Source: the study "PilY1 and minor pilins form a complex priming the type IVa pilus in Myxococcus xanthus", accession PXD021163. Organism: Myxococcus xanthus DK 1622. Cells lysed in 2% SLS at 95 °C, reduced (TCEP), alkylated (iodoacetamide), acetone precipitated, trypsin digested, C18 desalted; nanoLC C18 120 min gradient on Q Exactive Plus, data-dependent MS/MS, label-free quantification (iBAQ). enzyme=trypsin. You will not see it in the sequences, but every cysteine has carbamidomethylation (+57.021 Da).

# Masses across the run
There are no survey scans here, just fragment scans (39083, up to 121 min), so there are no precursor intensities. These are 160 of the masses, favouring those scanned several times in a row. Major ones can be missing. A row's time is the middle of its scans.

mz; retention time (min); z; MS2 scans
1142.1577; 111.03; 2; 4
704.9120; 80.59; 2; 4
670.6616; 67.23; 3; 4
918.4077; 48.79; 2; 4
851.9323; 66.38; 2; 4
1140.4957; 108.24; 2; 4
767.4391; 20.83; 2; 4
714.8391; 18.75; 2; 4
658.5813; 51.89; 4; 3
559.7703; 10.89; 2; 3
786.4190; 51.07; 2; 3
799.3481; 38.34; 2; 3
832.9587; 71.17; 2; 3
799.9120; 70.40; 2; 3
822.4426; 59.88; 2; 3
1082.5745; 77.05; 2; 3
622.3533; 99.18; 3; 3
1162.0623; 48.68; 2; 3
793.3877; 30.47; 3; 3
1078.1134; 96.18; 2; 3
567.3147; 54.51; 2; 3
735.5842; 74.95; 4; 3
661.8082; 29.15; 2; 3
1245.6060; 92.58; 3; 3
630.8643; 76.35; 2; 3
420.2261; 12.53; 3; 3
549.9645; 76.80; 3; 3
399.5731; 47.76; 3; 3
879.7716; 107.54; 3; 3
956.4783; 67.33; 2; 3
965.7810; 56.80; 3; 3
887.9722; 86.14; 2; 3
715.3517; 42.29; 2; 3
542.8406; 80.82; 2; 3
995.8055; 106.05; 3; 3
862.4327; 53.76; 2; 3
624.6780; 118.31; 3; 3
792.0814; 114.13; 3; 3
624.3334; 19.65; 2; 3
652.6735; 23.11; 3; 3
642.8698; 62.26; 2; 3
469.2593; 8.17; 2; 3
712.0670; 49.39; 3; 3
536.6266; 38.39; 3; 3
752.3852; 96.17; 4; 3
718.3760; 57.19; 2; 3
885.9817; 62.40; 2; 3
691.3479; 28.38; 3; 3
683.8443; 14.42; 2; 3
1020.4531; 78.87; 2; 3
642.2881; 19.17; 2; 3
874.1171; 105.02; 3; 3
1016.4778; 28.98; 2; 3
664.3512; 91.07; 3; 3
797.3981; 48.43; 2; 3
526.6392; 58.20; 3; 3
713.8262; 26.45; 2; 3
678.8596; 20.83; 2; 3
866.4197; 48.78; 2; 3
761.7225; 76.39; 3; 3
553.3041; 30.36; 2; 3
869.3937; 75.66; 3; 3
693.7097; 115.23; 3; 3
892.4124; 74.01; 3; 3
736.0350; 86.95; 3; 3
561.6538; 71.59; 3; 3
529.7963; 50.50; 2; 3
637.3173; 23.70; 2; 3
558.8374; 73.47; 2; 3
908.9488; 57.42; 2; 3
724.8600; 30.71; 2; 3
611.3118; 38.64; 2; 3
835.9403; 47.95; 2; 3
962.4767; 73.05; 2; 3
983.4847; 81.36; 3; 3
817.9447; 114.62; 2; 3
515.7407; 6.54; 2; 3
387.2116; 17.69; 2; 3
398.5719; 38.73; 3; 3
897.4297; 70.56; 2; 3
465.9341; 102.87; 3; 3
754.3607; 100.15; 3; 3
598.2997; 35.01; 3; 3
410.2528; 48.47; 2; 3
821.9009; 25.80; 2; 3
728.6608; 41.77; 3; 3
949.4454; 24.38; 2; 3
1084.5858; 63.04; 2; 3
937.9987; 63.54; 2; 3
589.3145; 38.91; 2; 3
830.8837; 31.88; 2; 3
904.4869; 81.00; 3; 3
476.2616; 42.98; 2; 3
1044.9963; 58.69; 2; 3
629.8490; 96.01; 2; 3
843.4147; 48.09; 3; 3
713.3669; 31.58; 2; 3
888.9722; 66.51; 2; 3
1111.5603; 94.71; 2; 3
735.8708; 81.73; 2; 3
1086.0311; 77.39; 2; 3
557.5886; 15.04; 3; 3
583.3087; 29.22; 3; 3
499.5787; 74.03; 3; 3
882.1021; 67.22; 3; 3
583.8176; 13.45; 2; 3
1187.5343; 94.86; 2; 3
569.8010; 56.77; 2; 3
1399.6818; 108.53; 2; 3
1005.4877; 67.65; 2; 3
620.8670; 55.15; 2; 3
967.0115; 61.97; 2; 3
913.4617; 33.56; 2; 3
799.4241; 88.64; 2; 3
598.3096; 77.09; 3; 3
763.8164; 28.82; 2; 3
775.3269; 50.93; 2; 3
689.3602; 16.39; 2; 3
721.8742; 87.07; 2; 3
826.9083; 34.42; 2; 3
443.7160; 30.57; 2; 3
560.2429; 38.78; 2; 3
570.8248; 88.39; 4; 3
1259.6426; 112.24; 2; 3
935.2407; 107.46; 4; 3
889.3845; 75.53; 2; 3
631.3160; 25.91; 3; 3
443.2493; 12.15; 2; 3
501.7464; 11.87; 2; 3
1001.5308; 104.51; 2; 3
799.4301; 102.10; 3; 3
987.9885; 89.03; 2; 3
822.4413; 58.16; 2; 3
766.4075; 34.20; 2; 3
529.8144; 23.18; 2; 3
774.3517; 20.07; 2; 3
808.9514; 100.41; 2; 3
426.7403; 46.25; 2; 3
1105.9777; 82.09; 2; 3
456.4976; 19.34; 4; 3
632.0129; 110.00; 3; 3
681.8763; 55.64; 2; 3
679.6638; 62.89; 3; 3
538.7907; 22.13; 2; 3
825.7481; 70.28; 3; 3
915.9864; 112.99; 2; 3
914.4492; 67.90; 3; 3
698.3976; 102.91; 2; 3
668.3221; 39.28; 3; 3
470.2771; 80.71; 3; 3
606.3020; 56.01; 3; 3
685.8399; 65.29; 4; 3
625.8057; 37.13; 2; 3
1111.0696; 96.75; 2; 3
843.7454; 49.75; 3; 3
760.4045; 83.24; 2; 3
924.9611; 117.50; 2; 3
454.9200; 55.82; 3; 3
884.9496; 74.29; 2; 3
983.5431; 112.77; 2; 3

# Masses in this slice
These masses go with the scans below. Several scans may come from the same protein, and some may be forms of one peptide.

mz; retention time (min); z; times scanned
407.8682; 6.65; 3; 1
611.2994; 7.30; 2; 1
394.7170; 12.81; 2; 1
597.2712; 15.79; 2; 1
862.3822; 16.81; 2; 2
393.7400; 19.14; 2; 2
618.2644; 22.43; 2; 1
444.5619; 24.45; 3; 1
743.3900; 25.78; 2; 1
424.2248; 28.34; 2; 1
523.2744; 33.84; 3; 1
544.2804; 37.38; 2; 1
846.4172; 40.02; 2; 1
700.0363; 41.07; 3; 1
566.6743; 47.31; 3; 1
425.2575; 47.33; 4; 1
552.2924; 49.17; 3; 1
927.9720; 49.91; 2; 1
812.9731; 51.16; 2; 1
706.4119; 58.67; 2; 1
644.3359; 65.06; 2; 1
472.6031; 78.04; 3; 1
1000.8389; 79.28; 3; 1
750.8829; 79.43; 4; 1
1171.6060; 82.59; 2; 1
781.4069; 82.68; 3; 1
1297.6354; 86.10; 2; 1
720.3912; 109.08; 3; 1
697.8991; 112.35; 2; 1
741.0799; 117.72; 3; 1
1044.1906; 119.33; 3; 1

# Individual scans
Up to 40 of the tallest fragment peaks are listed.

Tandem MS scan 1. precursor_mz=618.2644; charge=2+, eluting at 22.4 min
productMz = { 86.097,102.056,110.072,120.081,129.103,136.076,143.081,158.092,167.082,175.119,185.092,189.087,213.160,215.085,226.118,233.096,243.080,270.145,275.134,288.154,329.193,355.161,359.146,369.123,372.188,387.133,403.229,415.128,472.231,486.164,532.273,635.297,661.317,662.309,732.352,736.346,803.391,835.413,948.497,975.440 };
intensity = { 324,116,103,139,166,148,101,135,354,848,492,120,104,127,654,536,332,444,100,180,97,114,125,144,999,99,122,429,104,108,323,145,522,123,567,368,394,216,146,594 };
Matched peaks: 175.119: y1, 975.440: y9, 732.352: y6, 233.096: a2, 661.317: y5, 415.128: b4-H2O, 803.391: y7, 243.080: b2-H2O, 532.273: y4, 158.092: y1-NH3, 403.229: y3, 102.056: a1, 486.164: b5-H2O, 143.081: internal AA
First choice: EMGDAAEEVER
Probability correct: 99%
Protein: Uncharacterized protein (MXAN_1392, Q1DCH4)
Likely co-fragmented peptide: STVLVTGESGTGK/2 at m/z 618.33, with 189.087: b2, 288.154: b3, 635.297: y7, 736.346: y8, 835.413: y9, 948.497: y10

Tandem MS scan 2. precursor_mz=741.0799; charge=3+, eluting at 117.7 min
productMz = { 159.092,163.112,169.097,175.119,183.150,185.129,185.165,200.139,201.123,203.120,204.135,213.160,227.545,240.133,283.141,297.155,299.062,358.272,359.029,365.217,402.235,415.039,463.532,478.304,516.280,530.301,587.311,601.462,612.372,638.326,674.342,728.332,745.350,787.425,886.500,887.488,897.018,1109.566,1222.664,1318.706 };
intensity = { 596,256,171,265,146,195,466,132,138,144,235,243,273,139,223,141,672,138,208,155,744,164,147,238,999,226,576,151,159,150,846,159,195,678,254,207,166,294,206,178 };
Matched peaks: none
First choice: no reliable match

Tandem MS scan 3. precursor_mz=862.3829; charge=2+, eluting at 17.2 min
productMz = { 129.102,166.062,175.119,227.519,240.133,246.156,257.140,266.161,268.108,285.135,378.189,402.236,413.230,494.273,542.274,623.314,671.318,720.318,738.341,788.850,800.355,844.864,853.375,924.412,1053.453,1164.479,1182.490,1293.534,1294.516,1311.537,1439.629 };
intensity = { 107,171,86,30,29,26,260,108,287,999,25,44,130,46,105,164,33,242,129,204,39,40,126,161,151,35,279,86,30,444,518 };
Matched peaks: none
First choice: no peptide assigned

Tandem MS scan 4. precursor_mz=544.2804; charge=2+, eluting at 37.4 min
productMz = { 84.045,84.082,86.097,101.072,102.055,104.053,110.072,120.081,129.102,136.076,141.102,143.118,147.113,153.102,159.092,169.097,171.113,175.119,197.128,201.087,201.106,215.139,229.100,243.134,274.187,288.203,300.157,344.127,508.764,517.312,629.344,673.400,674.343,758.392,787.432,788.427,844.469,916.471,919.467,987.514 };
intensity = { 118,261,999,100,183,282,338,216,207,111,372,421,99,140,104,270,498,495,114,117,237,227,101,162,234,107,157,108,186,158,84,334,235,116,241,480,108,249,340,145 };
Matched peaks: 86.097: imm L/I, 175.119: y1, 788.427: y7, 141.102: a2, 919.467: y8, 673.400: y6, 104.053: imm M, 169.097: b2, 201.106: internal PM-CO, 508.764: y9(2+), 517.312: y4, 84.045: imm Q-NH3, 344.127: internal PMD, 229.100: internal PM, 101.072: imm Q
First choice: APMDGVLQTR
Probability correct: 99%
Protein: Efflux transporter, RND family, MFP subunit (MXAN_3904, Q1D5I9)

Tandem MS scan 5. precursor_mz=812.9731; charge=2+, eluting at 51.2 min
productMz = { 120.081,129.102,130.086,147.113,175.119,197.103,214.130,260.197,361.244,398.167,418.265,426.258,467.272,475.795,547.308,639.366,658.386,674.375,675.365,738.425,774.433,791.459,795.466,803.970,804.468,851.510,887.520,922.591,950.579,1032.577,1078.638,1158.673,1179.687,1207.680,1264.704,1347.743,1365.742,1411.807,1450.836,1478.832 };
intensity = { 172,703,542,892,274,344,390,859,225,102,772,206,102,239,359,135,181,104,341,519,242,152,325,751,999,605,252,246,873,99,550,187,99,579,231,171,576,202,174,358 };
Matched peaks: 804.468: precursor-H2O(2+) M+1, 147.113: y1, 950.579: b10, 260.197: y2, 418.265: y4, 803.970: precursor-H2O(2+), 129.102: y1-H2O, 851.510: b9, 1207.680: b12, 1365.742: b14, 1078.638: b11, 130.086: y1-NH3, 738.425: b8, 214.130: b2, 547.308: y5, 1478.832: b15, 197.103: b2-NH3, 675.365: y6, 887.520: y8, 774.433: y7, 475.795: b10(2+), 1264.704: b13, 361.244: y3, 426.258: b9(2+), 1411.807: y14, 1158.673: y11, 1450.836: a15, 1347.743: b14-H2O, 674.375: b14-H2O(2+), 467.272: b5, 1179.687: a12
First choice: GRGPVATVLVQEGTLK
Probability correct: 99%
Protein: Translation initiation factor IF-2 (infB, Q1DAM6)

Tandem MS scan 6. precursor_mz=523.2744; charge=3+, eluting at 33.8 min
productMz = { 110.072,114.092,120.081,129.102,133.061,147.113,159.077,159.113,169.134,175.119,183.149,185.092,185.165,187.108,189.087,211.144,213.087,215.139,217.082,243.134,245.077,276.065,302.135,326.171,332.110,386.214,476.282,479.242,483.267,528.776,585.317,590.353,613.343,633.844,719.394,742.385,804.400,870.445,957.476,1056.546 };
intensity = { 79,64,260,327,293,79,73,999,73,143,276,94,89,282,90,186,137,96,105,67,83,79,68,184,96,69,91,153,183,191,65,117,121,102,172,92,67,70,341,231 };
Matched peaks: 159.113: a2, 957.476: y8, 187.108: b2, 183.149: internal PI-CO, 1056.546: y9, 528.776: y9(2+), 211.144: internal PI, 326.171: internal DPI, 479.242: y8(2+), 175.119: y1, 213.087: internal DP, 613.343: y5, 633.844: y11(2+), 215.139: internal IT, 185.092: internal DP-CO, 742.385: y6, 476.282: y4, 110.072: imm H, 870.445: y7, 302.135: b3, 585.317: y10(2+)
First choice: SVDPIVSQEHSITR
Probability correct: 99%
Protein: CRISPR-associated protein, Csd3 family (csd3, Q1CWU3)

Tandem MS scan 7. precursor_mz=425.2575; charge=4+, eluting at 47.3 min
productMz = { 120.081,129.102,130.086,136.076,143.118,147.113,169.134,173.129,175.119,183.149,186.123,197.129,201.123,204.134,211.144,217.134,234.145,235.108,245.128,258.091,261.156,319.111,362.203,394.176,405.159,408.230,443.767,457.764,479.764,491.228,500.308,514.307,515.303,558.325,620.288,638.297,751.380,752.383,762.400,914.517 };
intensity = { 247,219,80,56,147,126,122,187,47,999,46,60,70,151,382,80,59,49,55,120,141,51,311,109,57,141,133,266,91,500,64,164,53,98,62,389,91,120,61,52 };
Matched peaks: 362.203: y4, 457.764: b8(2+), 129.102: y1-H2O, 173.129: a2, 514.307: b9(2+), 204.134: y2, 408.230: b7(2+), 261.156: y3, 147.113: y1, 558.325: y6, 130.086: y1-NH3, 201.123: b2, 914.517: b8, 186.123: y2-H2O
First choice: SLLVHHQVIIPVTGGK
Probability correct: 99%
Protein: Secondary thiamine-phosphate synthase enzyme (MXAN_2547, Q1D9A7)

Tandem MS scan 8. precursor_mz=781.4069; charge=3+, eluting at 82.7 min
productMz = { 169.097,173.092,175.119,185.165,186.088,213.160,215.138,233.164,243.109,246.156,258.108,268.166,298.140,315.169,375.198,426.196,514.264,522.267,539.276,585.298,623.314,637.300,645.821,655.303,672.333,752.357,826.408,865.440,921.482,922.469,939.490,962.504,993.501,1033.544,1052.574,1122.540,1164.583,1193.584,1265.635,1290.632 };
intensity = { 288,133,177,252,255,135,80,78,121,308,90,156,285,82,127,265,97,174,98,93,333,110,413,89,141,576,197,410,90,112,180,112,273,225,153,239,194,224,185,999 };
Matched peaks: 1290.632: y11, 752.357: y6, 645.821: y11(2+), 865.440: y7, 623.314: y5, 246.156: y2, 169.097: internal PA, 298.140: internal PAE, 993.501: y8, 426.196: internal PAEQ, 1122.540: y9, 1193.584: y10, 826.408: b9, 939.490: b10, 175.119: y1, 522.267: y4, 268.166: internal PGL, 1052.574: b11, 672.333: b7, 173.092: b2, 375.198: y3, 243.109: internal NQ, 922.469: b10-NH3, 637.300: y11-NH3(2+), 514.264: b5, 585.298: b6, 921.482: b10-H2O, 258.108: internal EQ, 655.303: b7-NH3
First choice: TAVNQASPGLLPAEQLETFEAR
Probability correct: 99%
Protein: Efflux transporter, RND family, MFP subunit (MXAN_3904, Q1D5I9)
Likely co-fragmented peptide: ANLTMAEELTELTK/2 at m/z 782.40, with 186.088: b2, 962.504: y8, 1033.544: y9, 1164.583: y10, 1265.635: y11

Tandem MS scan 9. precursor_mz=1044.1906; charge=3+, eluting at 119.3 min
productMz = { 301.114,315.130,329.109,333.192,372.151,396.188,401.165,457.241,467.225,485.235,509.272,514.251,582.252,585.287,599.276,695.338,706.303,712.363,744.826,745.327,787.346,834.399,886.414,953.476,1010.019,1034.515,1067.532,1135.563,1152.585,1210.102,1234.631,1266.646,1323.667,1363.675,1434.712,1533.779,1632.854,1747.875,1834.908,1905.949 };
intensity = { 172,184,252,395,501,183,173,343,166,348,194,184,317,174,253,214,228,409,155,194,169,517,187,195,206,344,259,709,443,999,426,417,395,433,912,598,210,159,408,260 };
Matched peaks: none
First choice: unidentified

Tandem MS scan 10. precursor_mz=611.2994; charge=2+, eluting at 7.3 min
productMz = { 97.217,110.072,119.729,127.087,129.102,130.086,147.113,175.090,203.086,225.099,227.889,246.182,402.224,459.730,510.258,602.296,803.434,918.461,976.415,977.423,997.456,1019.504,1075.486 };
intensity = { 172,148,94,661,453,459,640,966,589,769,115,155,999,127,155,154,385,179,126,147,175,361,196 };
Matched peaks: 402.224: y7(2+), 175.090: a2, 147.113: y1, 203.086: b2, 130.086: y1-NH3, 129.102: y1-H2O, 803.434: y7, 1019.504: y9, 1075.486: b10, 918.461: y8, 246.182: y2, 510.258: y9(2+), 602.296: precursor-H2O(2+), 977.423: b9 M+1, 459.730: y8(2+), 976.415: b9
First choice: AMTN[Deamidated]SRGEQVK
Probability correct: 99%
Protein: Translation initiation factor IF-2 (infB, Q1DAM6)

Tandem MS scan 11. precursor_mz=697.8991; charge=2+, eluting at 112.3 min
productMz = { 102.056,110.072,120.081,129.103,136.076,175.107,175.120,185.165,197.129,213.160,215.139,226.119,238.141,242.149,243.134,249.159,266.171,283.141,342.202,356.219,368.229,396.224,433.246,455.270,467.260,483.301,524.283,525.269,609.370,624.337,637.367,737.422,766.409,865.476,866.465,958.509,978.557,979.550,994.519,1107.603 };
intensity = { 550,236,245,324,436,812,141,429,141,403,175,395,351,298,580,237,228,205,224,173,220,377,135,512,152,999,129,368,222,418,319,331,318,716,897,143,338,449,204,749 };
Matched peaks: 175.107: y2, 1107.603: b11, 865.476: b9, 102.056: imm E, 624.337: internal PQGIEV, 396.224: internal GLPQ, 525.269: internal PQGIE, 978.557: b10, 637.367: b7, 766.409: b8, 242.149: b3, 342.202: internal IEV, 609.370: a7, 283.141: internal PQG, 356.219: internal LEL, 467.260: b5, 524.283: b6
First choice: AGLPQGIEVLELVG
Probability correct: 99%
Protein: CRISPR-associated protein, Csd3 family (csd3, Q1CWU3)

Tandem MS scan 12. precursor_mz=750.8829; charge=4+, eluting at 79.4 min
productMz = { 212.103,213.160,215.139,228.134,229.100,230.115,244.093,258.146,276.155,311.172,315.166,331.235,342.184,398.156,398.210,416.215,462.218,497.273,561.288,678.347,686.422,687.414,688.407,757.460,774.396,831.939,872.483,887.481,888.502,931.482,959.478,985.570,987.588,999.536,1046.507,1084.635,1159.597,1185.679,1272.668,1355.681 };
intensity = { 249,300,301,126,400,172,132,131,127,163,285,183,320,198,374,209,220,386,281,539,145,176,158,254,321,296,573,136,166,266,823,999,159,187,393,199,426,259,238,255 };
Matched peaks: 678.347: y14(2+), 774.396: y7, 561.288: y5, 1355.681: y14, 462.218: y4, 887.481: y8, 258.146: y2-H2O, 276.155: y2
First choice: EVKPGYCAEVVGLSGVPGAGDAINVVADEK
Probability correct: 60%
Competing matches: other, 40%
Protein: Translation initiation factor IF-2 (infB, Q1DAM6), if the peptide is right
Likely co-fragmented peptide: SVQTVLDAANAVIAK/2 at m/z 750.43, with 315.166: b3, 331.235: y3, 416.215: b4, 686.422: y7, 757.460: y8, 872.483: y9, 985.570: y10, 1084.635: y11, 1185.679: y12

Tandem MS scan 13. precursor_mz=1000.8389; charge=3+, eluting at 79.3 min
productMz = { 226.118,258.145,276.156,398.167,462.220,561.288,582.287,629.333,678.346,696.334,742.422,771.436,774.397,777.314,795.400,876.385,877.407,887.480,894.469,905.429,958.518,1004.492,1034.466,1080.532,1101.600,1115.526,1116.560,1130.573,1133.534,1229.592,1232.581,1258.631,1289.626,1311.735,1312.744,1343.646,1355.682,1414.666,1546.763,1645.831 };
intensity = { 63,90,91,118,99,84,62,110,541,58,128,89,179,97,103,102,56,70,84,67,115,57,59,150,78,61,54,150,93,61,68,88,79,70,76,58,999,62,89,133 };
Matched peaks: 1355.682: y14, 678.346: y14(2+), 774.397: y7, 1130.573: y11, 1645.831: b16, 398.167: internal PGAGD, 958.518: y9, 462.220: y4, 1133.534: b10, 276.156: y2, 258.145: y2-H2O, 1546.763: b15, 1258.631: y13, 561.288: y5, 1289.626: b12, 887.480: y8, 905.429: b8, 226.118: internal PGA, 1115.526: b10-H2O, 1034.466: b9
First choice: EVKPGYCAEVVGLSGVPGAGDAINVVADEK
Probability correct: 99%
Protein: Translation initiation factor IF-2 (infB, Q1DAM6)

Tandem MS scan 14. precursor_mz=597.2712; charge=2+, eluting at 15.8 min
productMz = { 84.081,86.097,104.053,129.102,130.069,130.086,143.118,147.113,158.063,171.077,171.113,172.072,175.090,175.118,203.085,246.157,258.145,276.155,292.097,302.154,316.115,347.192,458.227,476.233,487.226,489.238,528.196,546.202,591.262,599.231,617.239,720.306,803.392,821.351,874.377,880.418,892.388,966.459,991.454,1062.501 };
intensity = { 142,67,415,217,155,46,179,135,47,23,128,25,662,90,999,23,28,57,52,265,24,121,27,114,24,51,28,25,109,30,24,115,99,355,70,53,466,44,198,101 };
Matched peaks: 203.085: b2, 175.090: a2, 892.388: y8, 104.053: imm M, 821.351: y7, 302.154: b3, 129.102: y1-H2O, 991.454: y9, 143.118: internal AV-CO, 84.081: imm K-NH3, 147.113: y1, 171.113: internal AV, 347.192: y3, 720.306: y6, 476.233: y4, 591.262: y5, 1062.501: y10, 874.377: y8-H2O, 276.155: y2, 130.086: y1-NH3, 258.145: y2-H2O, 458.227: y4-H2O, 316.115: internal DEA, 487.226: y9-H2O(2+)
First choice: MAVATEDEAEK
Probability correct: 99%
Protein: CRISPR-associated protein, Csd3 family (csd3, Q1CWU3)

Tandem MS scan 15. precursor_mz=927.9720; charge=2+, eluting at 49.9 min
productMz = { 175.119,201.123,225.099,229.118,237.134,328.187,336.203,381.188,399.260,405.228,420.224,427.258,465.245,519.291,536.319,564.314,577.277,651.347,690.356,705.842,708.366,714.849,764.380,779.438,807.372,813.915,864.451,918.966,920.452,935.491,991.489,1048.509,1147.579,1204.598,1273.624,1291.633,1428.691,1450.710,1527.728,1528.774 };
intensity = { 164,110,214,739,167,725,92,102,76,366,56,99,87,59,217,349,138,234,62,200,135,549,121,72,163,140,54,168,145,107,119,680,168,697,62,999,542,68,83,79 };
Matched peaks: 1291.633: y13, 229.118: b2, 328.187: b3, 1204.598: y12, 1048.509: y10, 714.849: y14(2+), 1428.691: y14, 405.228: y3, 564.314: b5, 651.347: b6, 536.319: a5, 225.099: internal HS, 705.842: y14-H2O(2+), 918.966: precursor-H2O(2+), 1147.579: y11, 237.134: internal VH, 175.119: y1, 807.372: y7, 920.452: y8, 813.915: y16(2+), 577.277: y5, 708.366: b7, 764.380: y15(2+), 991.489: y9, 201.123: a2, 935.491: b10, 381.188: internal VHSG, 427.258: b4, 336.203: internal VVH, 465.245: internal EVVH, 399.260: a4, 1450.710: b15, 690.356: b7-H2O, 1273.624: y13-H2O, 864.451: b9
First choice: VEVVHSGVGAITEGDVMR
Probability correct: 99%
Protein: Translation initiation factor IF-2 (infB, Q1DAM6)

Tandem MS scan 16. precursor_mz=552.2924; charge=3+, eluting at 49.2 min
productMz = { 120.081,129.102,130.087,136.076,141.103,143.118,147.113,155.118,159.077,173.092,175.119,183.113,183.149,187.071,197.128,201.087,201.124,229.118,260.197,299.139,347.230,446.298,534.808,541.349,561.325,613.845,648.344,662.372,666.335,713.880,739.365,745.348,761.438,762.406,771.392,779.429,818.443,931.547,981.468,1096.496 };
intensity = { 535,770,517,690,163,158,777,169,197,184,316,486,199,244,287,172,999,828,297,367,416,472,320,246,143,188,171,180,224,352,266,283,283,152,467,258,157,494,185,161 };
Matched peaks: 201.124: a2, 229.118: b2, 147.113: y1, 129.102: y1-H2O, 130.087: y1-NH3, 931.547: y9, 446.298: y4, 771.392: y15(2+), 347.230: y3, 713.880: y14(2+), 534.808: y10(2+), 260.197: y2, 761.438: y7, 187.071: internal DA, 159.077: internal TG, 613.845: y12(2+), 173.092: internal AE-CO, 662.372: y6, 201.087: internal AE, 561.325: y5
First choice: IDAETGHGLVTDVSLK
Probability correct: 99%
Protein: CRISPR-associated protein, Csd3 family (csd3, Q1CWU3)

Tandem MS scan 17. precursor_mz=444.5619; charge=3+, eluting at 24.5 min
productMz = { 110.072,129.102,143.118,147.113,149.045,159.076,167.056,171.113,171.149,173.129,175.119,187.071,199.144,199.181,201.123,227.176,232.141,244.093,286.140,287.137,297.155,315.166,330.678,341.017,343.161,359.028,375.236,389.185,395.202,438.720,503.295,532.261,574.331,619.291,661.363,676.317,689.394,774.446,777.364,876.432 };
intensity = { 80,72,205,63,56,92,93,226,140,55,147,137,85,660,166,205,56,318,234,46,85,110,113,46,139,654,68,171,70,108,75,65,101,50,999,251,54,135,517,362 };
Matched peaks: 777.364: y7, 876.432: y8, 244.093: internal GDA, 676.317: y6, 286.140: b3, 171.113: b2, 143.118: a2, 389.185: y7(2+), 175.119: y1, 343.161: internal GDAV, 438.720: y8(2+), 110.072: imm H, 395.202: y3, 532.261: y4, 232.141: y2, 619.291: y5
First choice: LGDAVVTGSHYGR
Probability correct: 99%
Protein: Translation initiation factor IF-2 (infB, Q1DAM6)

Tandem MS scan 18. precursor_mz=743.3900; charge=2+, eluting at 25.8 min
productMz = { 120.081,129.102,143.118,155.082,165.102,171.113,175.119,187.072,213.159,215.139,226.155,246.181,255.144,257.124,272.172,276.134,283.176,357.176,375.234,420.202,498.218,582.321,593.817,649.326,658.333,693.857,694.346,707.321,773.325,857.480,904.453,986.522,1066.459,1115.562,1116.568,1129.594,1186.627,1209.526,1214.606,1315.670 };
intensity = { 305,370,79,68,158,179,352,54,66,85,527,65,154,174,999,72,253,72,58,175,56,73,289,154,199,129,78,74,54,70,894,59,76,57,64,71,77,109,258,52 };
Matched peaks: 272.172: y2, 904.453: y8, 226.155: internal PK, 175.119: y1, 120.081: imm F, 593.817: y11(2+), 1214.606: b12, 283.176: internal GPK, 658.333: y12(2+), 171.113: b2, 255.144: y2-NH3, 649.326: y12-H2O(2+), 693.857: y13(2+), 143.118: a2, 1186.627: y11, 582.321: b6, 357.176: b4, 1129.594: y10, 155.082: internal GP, 187.072: internal EG, 1315.670: y12
First choice: VAEGPKPTFTGEPR
Probability correct: 99%
Protein: Efflux transporter, RND family, MFP subunit (MXAN_3904, Q1D5I9)

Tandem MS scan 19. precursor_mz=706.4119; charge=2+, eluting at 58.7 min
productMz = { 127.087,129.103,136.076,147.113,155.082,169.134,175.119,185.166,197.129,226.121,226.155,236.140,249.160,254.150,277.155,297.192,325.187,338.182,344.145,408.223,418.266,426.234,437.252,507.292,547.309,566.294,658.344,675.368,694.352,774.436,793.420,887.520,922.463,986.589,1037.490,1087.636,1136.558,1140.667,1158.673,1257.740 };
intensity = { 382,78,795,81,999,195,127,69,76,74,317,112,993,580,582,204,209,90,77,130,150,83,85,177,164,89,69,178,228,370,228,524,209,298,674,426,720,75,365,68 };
Relative to scan 5, this peptide measures about 213.12 Da lighter. Recurring here: that scan's y1, y4, y5, y6, y7, y8 and y11. Shifted by that mass: that scan's b5 to 254.150 (b3 here).
Matched peaks: 155.082: b2, 254.150: b3, 887.520: y8, 1087.636: y10, 127.087: a2, 774.436: y7, 1158.673: y11, 226.155: a3, 986.589: y9, 325.187: b4, 297.192: a4, 169.134: internal PV-CO, 675.368: y6, 507.292: b6-H2O, 547.309: y5, 418.266: y4, 408.223: b5-H2O, 236.140: b3-H2O, 426.234: b5, 147.113: y1, 129.103: y1-H2O, 197.129: internal PV, 1140.667: y11-H2O, 658.344: y6-NH3, 1257.740: y12
First choice: GPVATVLVQEGTLK
Probability correct: 99%
Protein: Translation initiation factor IF-2 (infB, Q1DAM6)
Likely co-fragmented peptide: YLVDEVQEVYR/2 at m/z 706.86, with 175.119: y1, 277.155: b2, 338.182: y2, 437.252: y3, 566.294: y4, 694.352: y5, 793.420: y6, 922.463: y7, 1037.490: y8, 1136.558: y9

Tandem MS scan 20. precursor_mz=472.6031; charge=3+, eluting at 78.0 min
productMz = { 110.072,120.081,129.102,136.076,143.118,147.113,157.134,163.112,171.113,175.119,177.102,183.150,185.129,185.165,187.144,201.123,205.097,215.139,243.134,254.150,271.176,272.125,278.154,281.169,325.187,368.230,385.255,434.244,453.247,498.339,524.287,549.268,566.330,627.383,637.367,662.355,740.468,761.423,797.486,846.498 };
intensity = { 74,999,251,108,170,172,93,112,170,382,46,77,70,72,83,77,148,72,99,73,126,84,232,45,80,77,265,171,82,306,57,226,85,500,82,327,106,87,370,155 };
Matched peaks: 662.355: y6, 129.102: y1-H2O, 278.154: y2, 549.268: y5, 147.113: y1, 434.244: y4, 143.118: a2, 171.113: b2, 761.423: y7, 566.330: b7-H2O, 272.125: internal DGV, 637.367: b8-H2O, 254.150: b3-H2O
First choice: LGTIAGAAVLDGVMK
Probability correct: 99%
Protein: Translation initiation factor IF-2 (infB, Q1DAM6)

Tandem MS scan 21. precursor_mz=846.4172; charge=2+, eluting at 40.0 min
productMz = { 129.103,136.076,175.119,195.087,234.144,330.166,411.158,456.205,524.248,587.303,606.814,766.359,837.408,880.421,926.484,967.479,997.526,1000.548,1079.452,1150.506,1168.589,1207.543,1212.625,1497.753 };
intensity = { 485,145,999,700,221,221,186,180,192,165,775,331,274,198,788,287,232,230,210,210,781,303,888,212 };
Matched peaks: 175.119: y1, 926.484: y8, 1168.589: y11, 195.087: b2, 766.359: b8, 837.408: precursor-H2O(2+), 997.526: y9, 330.166: internal SEL, 1497.753: y14, 524.248: b5, 411.158: b4
First choice: HGSELGNAPAHALFDR
Probability correct: 90%
Protein: CRISPR-associated protein, Csd3 family (csd3, Q1CWU3)

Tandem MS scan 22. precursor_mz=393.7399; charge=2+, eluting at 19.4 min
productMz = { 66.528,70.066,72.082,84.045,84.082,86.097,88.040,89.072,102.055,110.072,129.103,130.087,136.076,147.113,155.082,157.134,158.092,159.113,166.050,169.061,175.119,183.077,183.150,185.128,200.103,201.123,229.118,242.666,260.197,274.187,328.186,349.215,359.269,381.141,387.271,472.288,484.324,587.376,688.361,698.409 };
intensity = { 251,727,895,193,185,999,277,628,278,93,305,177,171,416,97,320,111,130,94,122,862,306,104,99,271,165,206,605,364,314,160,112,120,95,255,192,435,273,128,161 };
Matched peaks: 86.097: imm L/I, 72.082: imm V, 147.113: y1, 260.197: y2, 183.077: b2-NH3, 129.103: y1-H2O, 102.055: imm E, 587.376: y5, 200.103: b2, 84.045: imm E-H2O, 84.082: imm K-NH3, 130.087: y1-NH3, 698.409: y6-NH3, 328.186: internal EVV, 359.269: y3, 349.215: y6-H2O(2+)
First choice: AQEVVLK
Probability correct: 99%
Protein: Translation initiation factor IF-2 (infB, Q1DAM6)

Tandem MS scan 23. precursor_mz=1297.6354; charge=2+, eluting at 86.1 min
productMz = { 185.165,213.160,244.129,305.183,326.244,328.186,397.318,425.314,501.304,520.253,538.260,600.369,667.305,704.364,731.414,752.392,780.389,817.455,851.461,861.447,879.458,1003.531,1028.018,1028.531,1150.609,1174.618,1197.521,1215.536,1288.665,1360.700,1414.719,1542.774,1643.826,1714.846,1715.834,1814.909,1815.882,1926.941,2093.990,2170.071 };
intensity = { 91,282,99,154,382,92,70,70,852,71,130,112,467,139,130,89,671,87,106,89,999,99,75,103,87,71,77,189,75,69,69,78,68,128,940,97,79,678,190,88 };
Matched peaks: 879.458: b8, 1715.834: y16, 501.304: y5, 780.389: b7, 667.305: b6, 213.160: internal LV, 2093.990: b19, 305.183: y3, 731.414: y7, 538.260: b5, 600.369: y6, 851.461: a8, 1814.909: y17, 185.165: internal LV-CO, 752.392: a7, 861.447: b8-H2O, 1174.618: y12, 520.253: b5-H2O, 1360.700: y13
First choice: DLATHELVPEEWGGDTIMVPVSAK
Probability correct: 90%
Protein: Translation initiation factor IF-2 (infB, Q1DAM6)

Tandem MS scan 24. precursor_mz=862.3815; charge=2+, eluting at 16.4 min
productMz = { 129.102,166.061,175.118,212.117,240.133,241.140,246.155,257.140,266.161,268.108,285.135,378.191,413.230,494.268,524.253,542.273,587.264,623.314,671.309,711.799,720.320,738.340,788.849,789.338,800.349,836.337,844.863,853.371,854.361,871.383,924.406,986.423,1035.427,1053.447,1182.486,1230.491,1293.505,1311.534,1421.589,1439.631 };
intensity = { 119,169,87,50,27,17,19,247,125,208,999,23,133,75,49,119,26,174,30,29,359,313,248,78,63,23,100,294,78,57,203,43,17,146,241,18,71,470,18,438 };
Matched peaks: none
First choice: not identified

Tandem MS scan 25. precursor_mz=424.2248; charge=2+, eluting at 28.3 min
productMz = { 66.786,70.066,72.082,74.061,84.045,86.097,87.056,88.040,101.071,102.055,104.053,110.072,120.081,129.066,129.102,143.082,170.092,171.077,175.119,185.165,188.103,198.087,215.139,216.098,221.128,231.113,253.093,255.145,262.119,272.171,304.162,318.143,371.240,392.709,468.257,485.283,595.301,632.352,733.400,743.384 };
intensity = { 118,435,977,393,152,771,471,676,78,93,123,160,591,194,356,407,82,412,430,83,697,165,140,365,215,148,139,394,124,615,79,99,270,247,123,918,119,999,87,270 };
Matched peaks: 632.352: y5, 72.082: imm V, 485.283: y4, 188.103: a2, 272.171: y2, 120.081: imm F, 87.056: a1, 70.066: imm P, 175.119: y1, 255.145: y2-NH3, 74.061: imm T, 216.098: b2, 371.240: y3, 198.087: b2-H2O, 262.119: internal FN, 468.257: y4-NH3, 733.400: y6
First choice: NTFNVPR
Probability correct: 99%
Protein: Translation initiation factor IF-2 (infB, Q1DAM6)

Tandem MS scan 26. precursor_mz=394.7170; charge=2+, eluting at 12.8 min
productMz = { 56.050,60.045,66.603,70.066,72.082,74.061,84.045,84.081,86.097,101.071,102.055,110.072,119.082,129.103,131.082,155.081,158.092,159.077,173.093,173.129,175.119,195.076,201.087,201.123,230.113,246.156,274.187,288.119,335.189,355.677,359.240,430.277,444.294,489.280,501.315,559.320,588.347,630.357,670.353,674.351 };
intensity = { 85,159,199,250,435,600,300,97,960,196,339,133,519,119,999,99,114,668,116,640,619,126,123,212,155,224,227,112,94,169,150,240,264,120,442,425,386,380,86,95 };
Matched peaks: 131.082: a2, 86.097: imm L/I, 159.077: b2, 175.119: y1, 501.315: y5, 630.357: y6, 102.055: imm E, 84.045: imm E-H2O, 430.277: y4, 246.156: y2, 60.045: a1, 359.240: y3, 201.087: internal AE, 173.093: internal AE-CO, 158.092: y1-NH3, 288.119: b3
First choice: SAEAALAR
Probability correct: 99%
Protein: Efflux transporter, RND family, MFP subunit (MXAN_3904, Q1D5I9)

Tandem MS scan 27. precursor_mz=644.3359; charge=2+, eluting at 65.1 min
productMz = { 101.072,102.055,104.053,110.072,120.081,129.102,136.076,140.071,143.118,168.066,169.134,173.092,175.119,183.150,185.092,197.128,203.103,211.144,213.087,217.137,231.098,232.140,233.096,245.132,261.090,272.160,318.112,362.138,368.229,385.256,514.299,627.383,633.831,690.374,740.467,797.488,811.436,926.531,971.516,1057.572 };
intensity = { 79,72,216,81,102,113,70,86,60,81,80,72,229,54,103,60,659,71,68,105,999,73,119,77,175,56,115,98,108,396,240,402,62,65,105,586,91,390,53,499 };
Matched peaks: 231.098: b2, 203.103: a2, 797.488: y7, 1057.572: y9, 627.383: y5, 385.256: y3, 926.531: y8, 514.299: y4, 175.119: y1, 104.053: imm M, 261.090: internal EM, 233.096: internal EM-CO, 318.112: internal MEG, 368.229: y3-NH3, 740.467: y6, 362.138: b3, 102.055: imm E, 211.144: internal PI, 213.087: b2-H2O, 183.150: internal PI-CO
First choice: TEMEGLLEPIR
Probability correct: 99%
Protein: Translation initiation factor IF-2 (infB, Q1DAM6)

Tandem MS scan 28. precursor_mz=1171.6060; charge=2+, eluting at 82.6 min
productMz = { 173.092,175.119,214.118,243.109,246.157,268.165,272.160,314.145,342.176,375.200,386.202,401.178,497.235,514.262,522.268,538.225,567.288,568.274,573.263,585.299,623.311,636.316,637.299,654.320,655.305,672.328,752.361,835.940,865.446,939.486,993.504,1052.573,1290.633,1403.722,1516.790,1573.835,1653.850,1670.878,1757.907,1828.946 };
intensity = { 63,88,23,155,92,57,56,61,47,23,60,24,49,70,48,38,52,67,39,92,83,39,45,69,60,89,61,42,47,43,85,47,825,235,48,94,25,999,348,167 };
Same neutral mass as scan 8, at another charge and at about the same time. The peaks in common include that scan's y2, y3, y4, y5, y6, y7, y8 and y11.
Matched peaks: 1670.878: y15, 1290.633: y11, 1757.907: y16, 1403.722: y12, 1828.946: y17, 243.109: internal NQ, 1573.835: y14, 246.157: y2, 585.299: b6, 672.328: b7, 175.119: y1, 993.504: y8, 623.311: y5, 514.262: b5, 654.320: b7-H2O, 568.274: b6-NH3, 173.092: b2, 752.361: y6, 314.145: internal NQA, 386.202: b4, 655.305: b7-NH3, 268.165: internal PGL, 272.160: b3, 567.288: b6-H2O, 497.235: b5-NH3, 1516.790: y13, 522.268: y4, 865.446: y7, 1052.573: b11, 342.176: internal VNQ, 637.299: y11-NH3(2+), 939.486: b10, 835.940: y15(2+), 1653.850: y15-NH3, 401.178: internal NQAS, 375.200: y3, 214.118: internal VN
First choice: TAVNQASPGLLPAEQLETFEAR
Probability correct: 99%
Protein: Efflux transporter, RND family, MFP subunit (MXAN_3904, Q1D5I9)

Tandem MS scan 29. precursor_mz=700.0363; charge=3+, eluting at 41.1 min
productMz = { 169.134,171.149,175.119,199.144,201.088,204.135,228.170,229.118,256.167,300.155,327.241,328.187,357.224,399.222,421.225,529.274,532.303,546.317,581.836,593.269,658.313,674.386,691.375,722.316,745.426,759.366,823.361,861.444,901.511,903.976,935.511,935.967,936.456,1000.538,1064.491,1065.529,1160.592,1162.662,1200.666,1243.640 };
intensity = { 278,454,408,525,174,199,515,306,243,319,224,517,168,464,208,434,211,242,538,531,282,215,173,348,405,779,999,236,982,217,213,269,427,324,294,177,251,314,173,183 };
Matched peaks: 823.361: y7, 759.366: y7-CH4SO, 581.836: b12(2+), 593.269: y5, 328.187: internal VEV, 228.170: b2, 529.274: y5-CH4SO, 936.456: y8, 175.119: y1, 722.316: y6, 1162.662: b12, 1064.491: y10, 935.967: y18(2+), 546.317: b11(2+), 327.241: b3, 903.976: y18-CH4SO(2+), 421.225: y3, 1243.640: y13-CH4SO, 357.224: y3-CH4SO
First choice: VKVEVVHSGVGAITEGDVM[Oxidation]R
Probability correct: 99%
Protein: Translation initiation factor IF-2 (infB, Q1DAM6)

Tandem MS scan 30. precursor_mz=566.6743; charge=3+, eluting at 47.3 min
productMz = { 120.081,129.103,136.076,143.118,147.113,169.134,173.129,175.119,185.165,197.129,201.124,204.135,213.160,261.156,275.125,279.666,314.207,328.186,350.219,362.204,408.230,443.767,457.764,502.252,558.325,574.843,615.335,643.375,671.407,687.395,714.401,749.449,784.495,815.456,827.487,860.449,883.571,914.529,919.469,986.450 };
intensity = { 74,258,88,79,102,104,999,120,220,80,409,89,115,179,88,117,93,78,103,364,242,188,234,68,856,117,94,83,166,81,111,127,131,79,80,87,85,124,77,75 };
Same neutral mass as scan 7, at another charge and at about the same time. The peaks in common include scan 7's b7(2+), b8, b8(2+), y1, y2, y3, y4 and y6.
Matched peaks: 173.129: a2, 558.325: y6, 201.124: b2, 362.204: y4, 129.103: y1-H2O, 408.230: b7(2+), 457.764: b8(2+), 185.165: internal LV-CO, 261.156: y3, 671.407: y7, 784.495: y8, 749.449: y14(2+), 914.529: b8, 279.666: y6(2+), 574.843: y11(2+), 213.160: internal LV, 169.134: internal PV-CO, 350.219: internal LVH, 147.113: y1, 314.207: b3, 204.135: y2, 275.125: internal HH, 643.375: y12(2+), 687.395: b6, 197.129: internal PV, 815.456: b7, 502.252: internal VHHQ
First choice: SLLVHHQVIIPVTGGK
Probability correct: 99%
Protein: Secondary thiamine-phosphate synthase enzyme (MXAN_2547, Q1D9A7)

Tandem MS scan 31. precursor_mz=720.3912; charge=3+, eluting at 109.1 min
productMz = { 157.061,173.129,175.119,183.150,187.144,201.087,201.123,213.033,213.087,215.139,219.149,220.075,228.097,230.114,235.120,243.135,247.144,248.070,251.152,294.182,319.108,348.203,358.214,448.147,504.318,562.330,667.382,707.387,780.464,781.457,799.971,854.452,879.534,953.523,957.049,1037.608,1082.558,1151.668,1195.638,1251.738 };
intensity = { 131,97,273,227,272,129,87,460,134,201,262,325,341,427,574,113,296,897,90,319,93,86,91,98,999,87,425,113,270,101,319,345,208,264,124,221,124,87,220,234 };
Matched peaks: 504.318: y4, 248.070: b2, 235.120: internal PH, 667.382: y5, 220.075: a2, 799.971: y14(2+), 294.182: y2, 187.144: internal LT-CO, 780.464: y6, 1251.738: y11, 1037.608: y9, 879.534: y7, 215.139: internal LT, 201.087: internal AE, 243.135: internal EI, 448.147: b4, 173.129: internal TV-CO, 319.108: b3, 358.214: internal PLF, 251.152: internal HL, 201.123: internal TV, 348.203: internal IPH
First choice: SCAEIPHLTLGTVLYPLFK
Probability correct: 99%
Protein: Uncharacterized protein (MXAN_1392, Q1DCH4)

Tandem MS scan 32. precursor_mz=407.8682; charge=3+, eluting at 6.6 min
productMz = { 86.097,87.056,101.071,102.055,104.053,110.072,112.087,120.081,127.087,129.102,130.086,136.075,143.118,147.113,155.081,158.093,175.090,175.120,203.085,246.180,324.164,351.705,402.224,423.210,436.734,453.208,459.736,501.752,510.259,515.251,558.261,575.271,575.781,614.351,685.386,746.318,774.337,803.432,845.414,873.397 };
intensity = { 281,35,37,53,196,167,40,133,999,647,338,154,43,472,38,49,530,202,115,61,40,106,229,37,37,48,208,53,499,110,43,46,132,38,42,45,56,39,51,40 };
Same neutral mass as scan 10, at another charge. The peaks in common include that scan's b2, y1, y2, y7, y7(2+), y8(2+) and y9(2+).
Matched peaks: 129.102: y1-H2O, 175.090: a2, 510.259: y9(2+), 147.113: y1, 130.086: y1-NH3, 402.224: y7(2+), 459.736: y8(2+), 104.053: imm M, 575.781: y10(2+), 203.085: b2, 246.180: y2, 501.752: y9-NH3(2+), 102.055: imm E, 112.087: imm R-NH3, 803.432: y7, 101.071: imm Q
First choice: AMTN[Deamidated]SRGEQVK
Probability correct: 98%
Protein: Translation initiation factor IF-2 (infB, Q1DAM6)

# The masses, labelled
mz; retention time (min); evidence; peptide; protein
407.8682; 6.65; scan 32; AMTN[Deamidated]SRGEQVK; infB
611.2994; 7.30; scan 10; AMTN[Deamidated]SRGEQVK; infB
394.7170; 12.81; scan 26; SAEAALAR; Efflux transporter, RND family, MFP subunit (Q1D5I9)
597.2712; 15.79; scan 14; MAVATEDEAEK; csd3
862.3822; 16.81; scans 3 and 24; not assigned; -
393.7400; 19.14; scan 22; AQEVVLK; infB
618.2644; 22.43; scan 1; EMGDAAEEVER; Uncharacterized protein (Q1DCH4)
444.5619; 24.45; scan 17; LGDAVVTGSHYGR; infB
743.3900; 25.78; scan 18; VAEGPKPTFTGEPR; Efflux transporter, RND family, MFP subunit (Q1D5I9)
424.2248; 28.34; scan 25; NTFNVPR; infB
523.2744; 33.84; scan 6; SVDPIVSQEHSITR; csd3
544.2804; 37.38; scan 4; APMDGVLQTR; Efflux transporter, RND family, MFP subunit (Q1D5I9)
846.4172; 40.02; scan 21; HGSELGNAPAHALFDR; csd3
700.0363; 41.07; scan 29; VKVEVVHSGVGAITEGDVM[Oxidation]R; infB
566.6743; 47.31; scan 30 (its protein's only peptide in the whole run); SLLVHHQVIIPVTGGK; Secondary thiamine-phosphate synthase enzyme (Q1D9A7) (rests on one peptide)
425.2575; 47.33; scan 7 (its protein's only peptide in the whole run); SLLVHHQVIIPVTGGK; Secondary thiamine-phosphate synthase enzyme (Q1D9A7) (rests on one peptide)
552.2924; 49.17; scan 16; IDAETGHGLVTDVSLK; csd3
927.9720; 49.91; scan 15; VEVVHSGVGAITEGDVMR; infB
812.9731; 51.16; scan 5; GRGPVATVLVQEGTLK; infB
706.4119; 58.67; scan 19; GPVATVLVQEGTLK; infB
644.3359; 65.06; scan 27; TEMEGLLEPIR; infB
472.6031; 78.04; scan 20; LGTIAGAAVLDGVMK; infB
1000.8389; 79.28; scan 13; EVKPGYCAEVVGLSGVPGAGDAINVVADEK; infB
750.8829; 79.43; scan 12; EVKPGYCAEVVGLSGVPGAGDAINVVADEK (uncertain); infB, if the peptide is right
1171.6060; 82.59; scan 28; TAVNQASPGLLPAEQLETFEAR; Efflux transporter, RND family, MFP subunit (Q1D5I9)
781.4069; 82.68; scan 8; TAVNQASPGLLPAEQLETFEAR; Efflux transporter, RND family, MFP subunit (Q1D5I9)
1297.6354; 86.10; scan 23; DLATHELVPEEWGGDTIMVPVSAK; infB
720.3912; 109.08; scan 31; SCAEIPHLTLGTVLYPLFK; Uncharacterized protein (Q1DCH4)
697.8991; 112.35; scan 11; AGLPQGIEVLELVG; csd3
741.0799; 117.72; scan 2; not assigned; -
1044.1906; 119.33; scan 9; not assigned; -

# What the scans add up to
- Scans 1 and 31: 2 peptides of Uncharacterized protein (MXAN_1392, Q1DCH4). These scans cover residues 141-151 and 201-219 of its 374 residues.
- Scans 4, 8, 18, 26 and 28: 4 peptides of Efflux transporter, RND family, MFP subunit (MXAN_3904, Q1D5I9). These scans cover residues 112-119, 135-156, 185-194 and 368-381 of its 395 residues.
- Scans 5, 10, 13, 15, 17, 19, 20, 22, 23, 25, 27, 29 and 32: 12 peptides of Translation initiation factor IF-2 (infB, Q1DAM6). These scans cover residues 694-717, 758-786, 789-829, 898-917, 942-948, 962-972 and 984-1005 of its 1072 residues. Scan 12 may belong here too.
- Scans 6, 11, 14, 16 and 21: 5 peptides of CRISPR-associated protein, Csd3 family (csd3, Q1CWU3). These scans cover residues 33-48, 155-179, 251-266 and 291-304 of its 304 residues.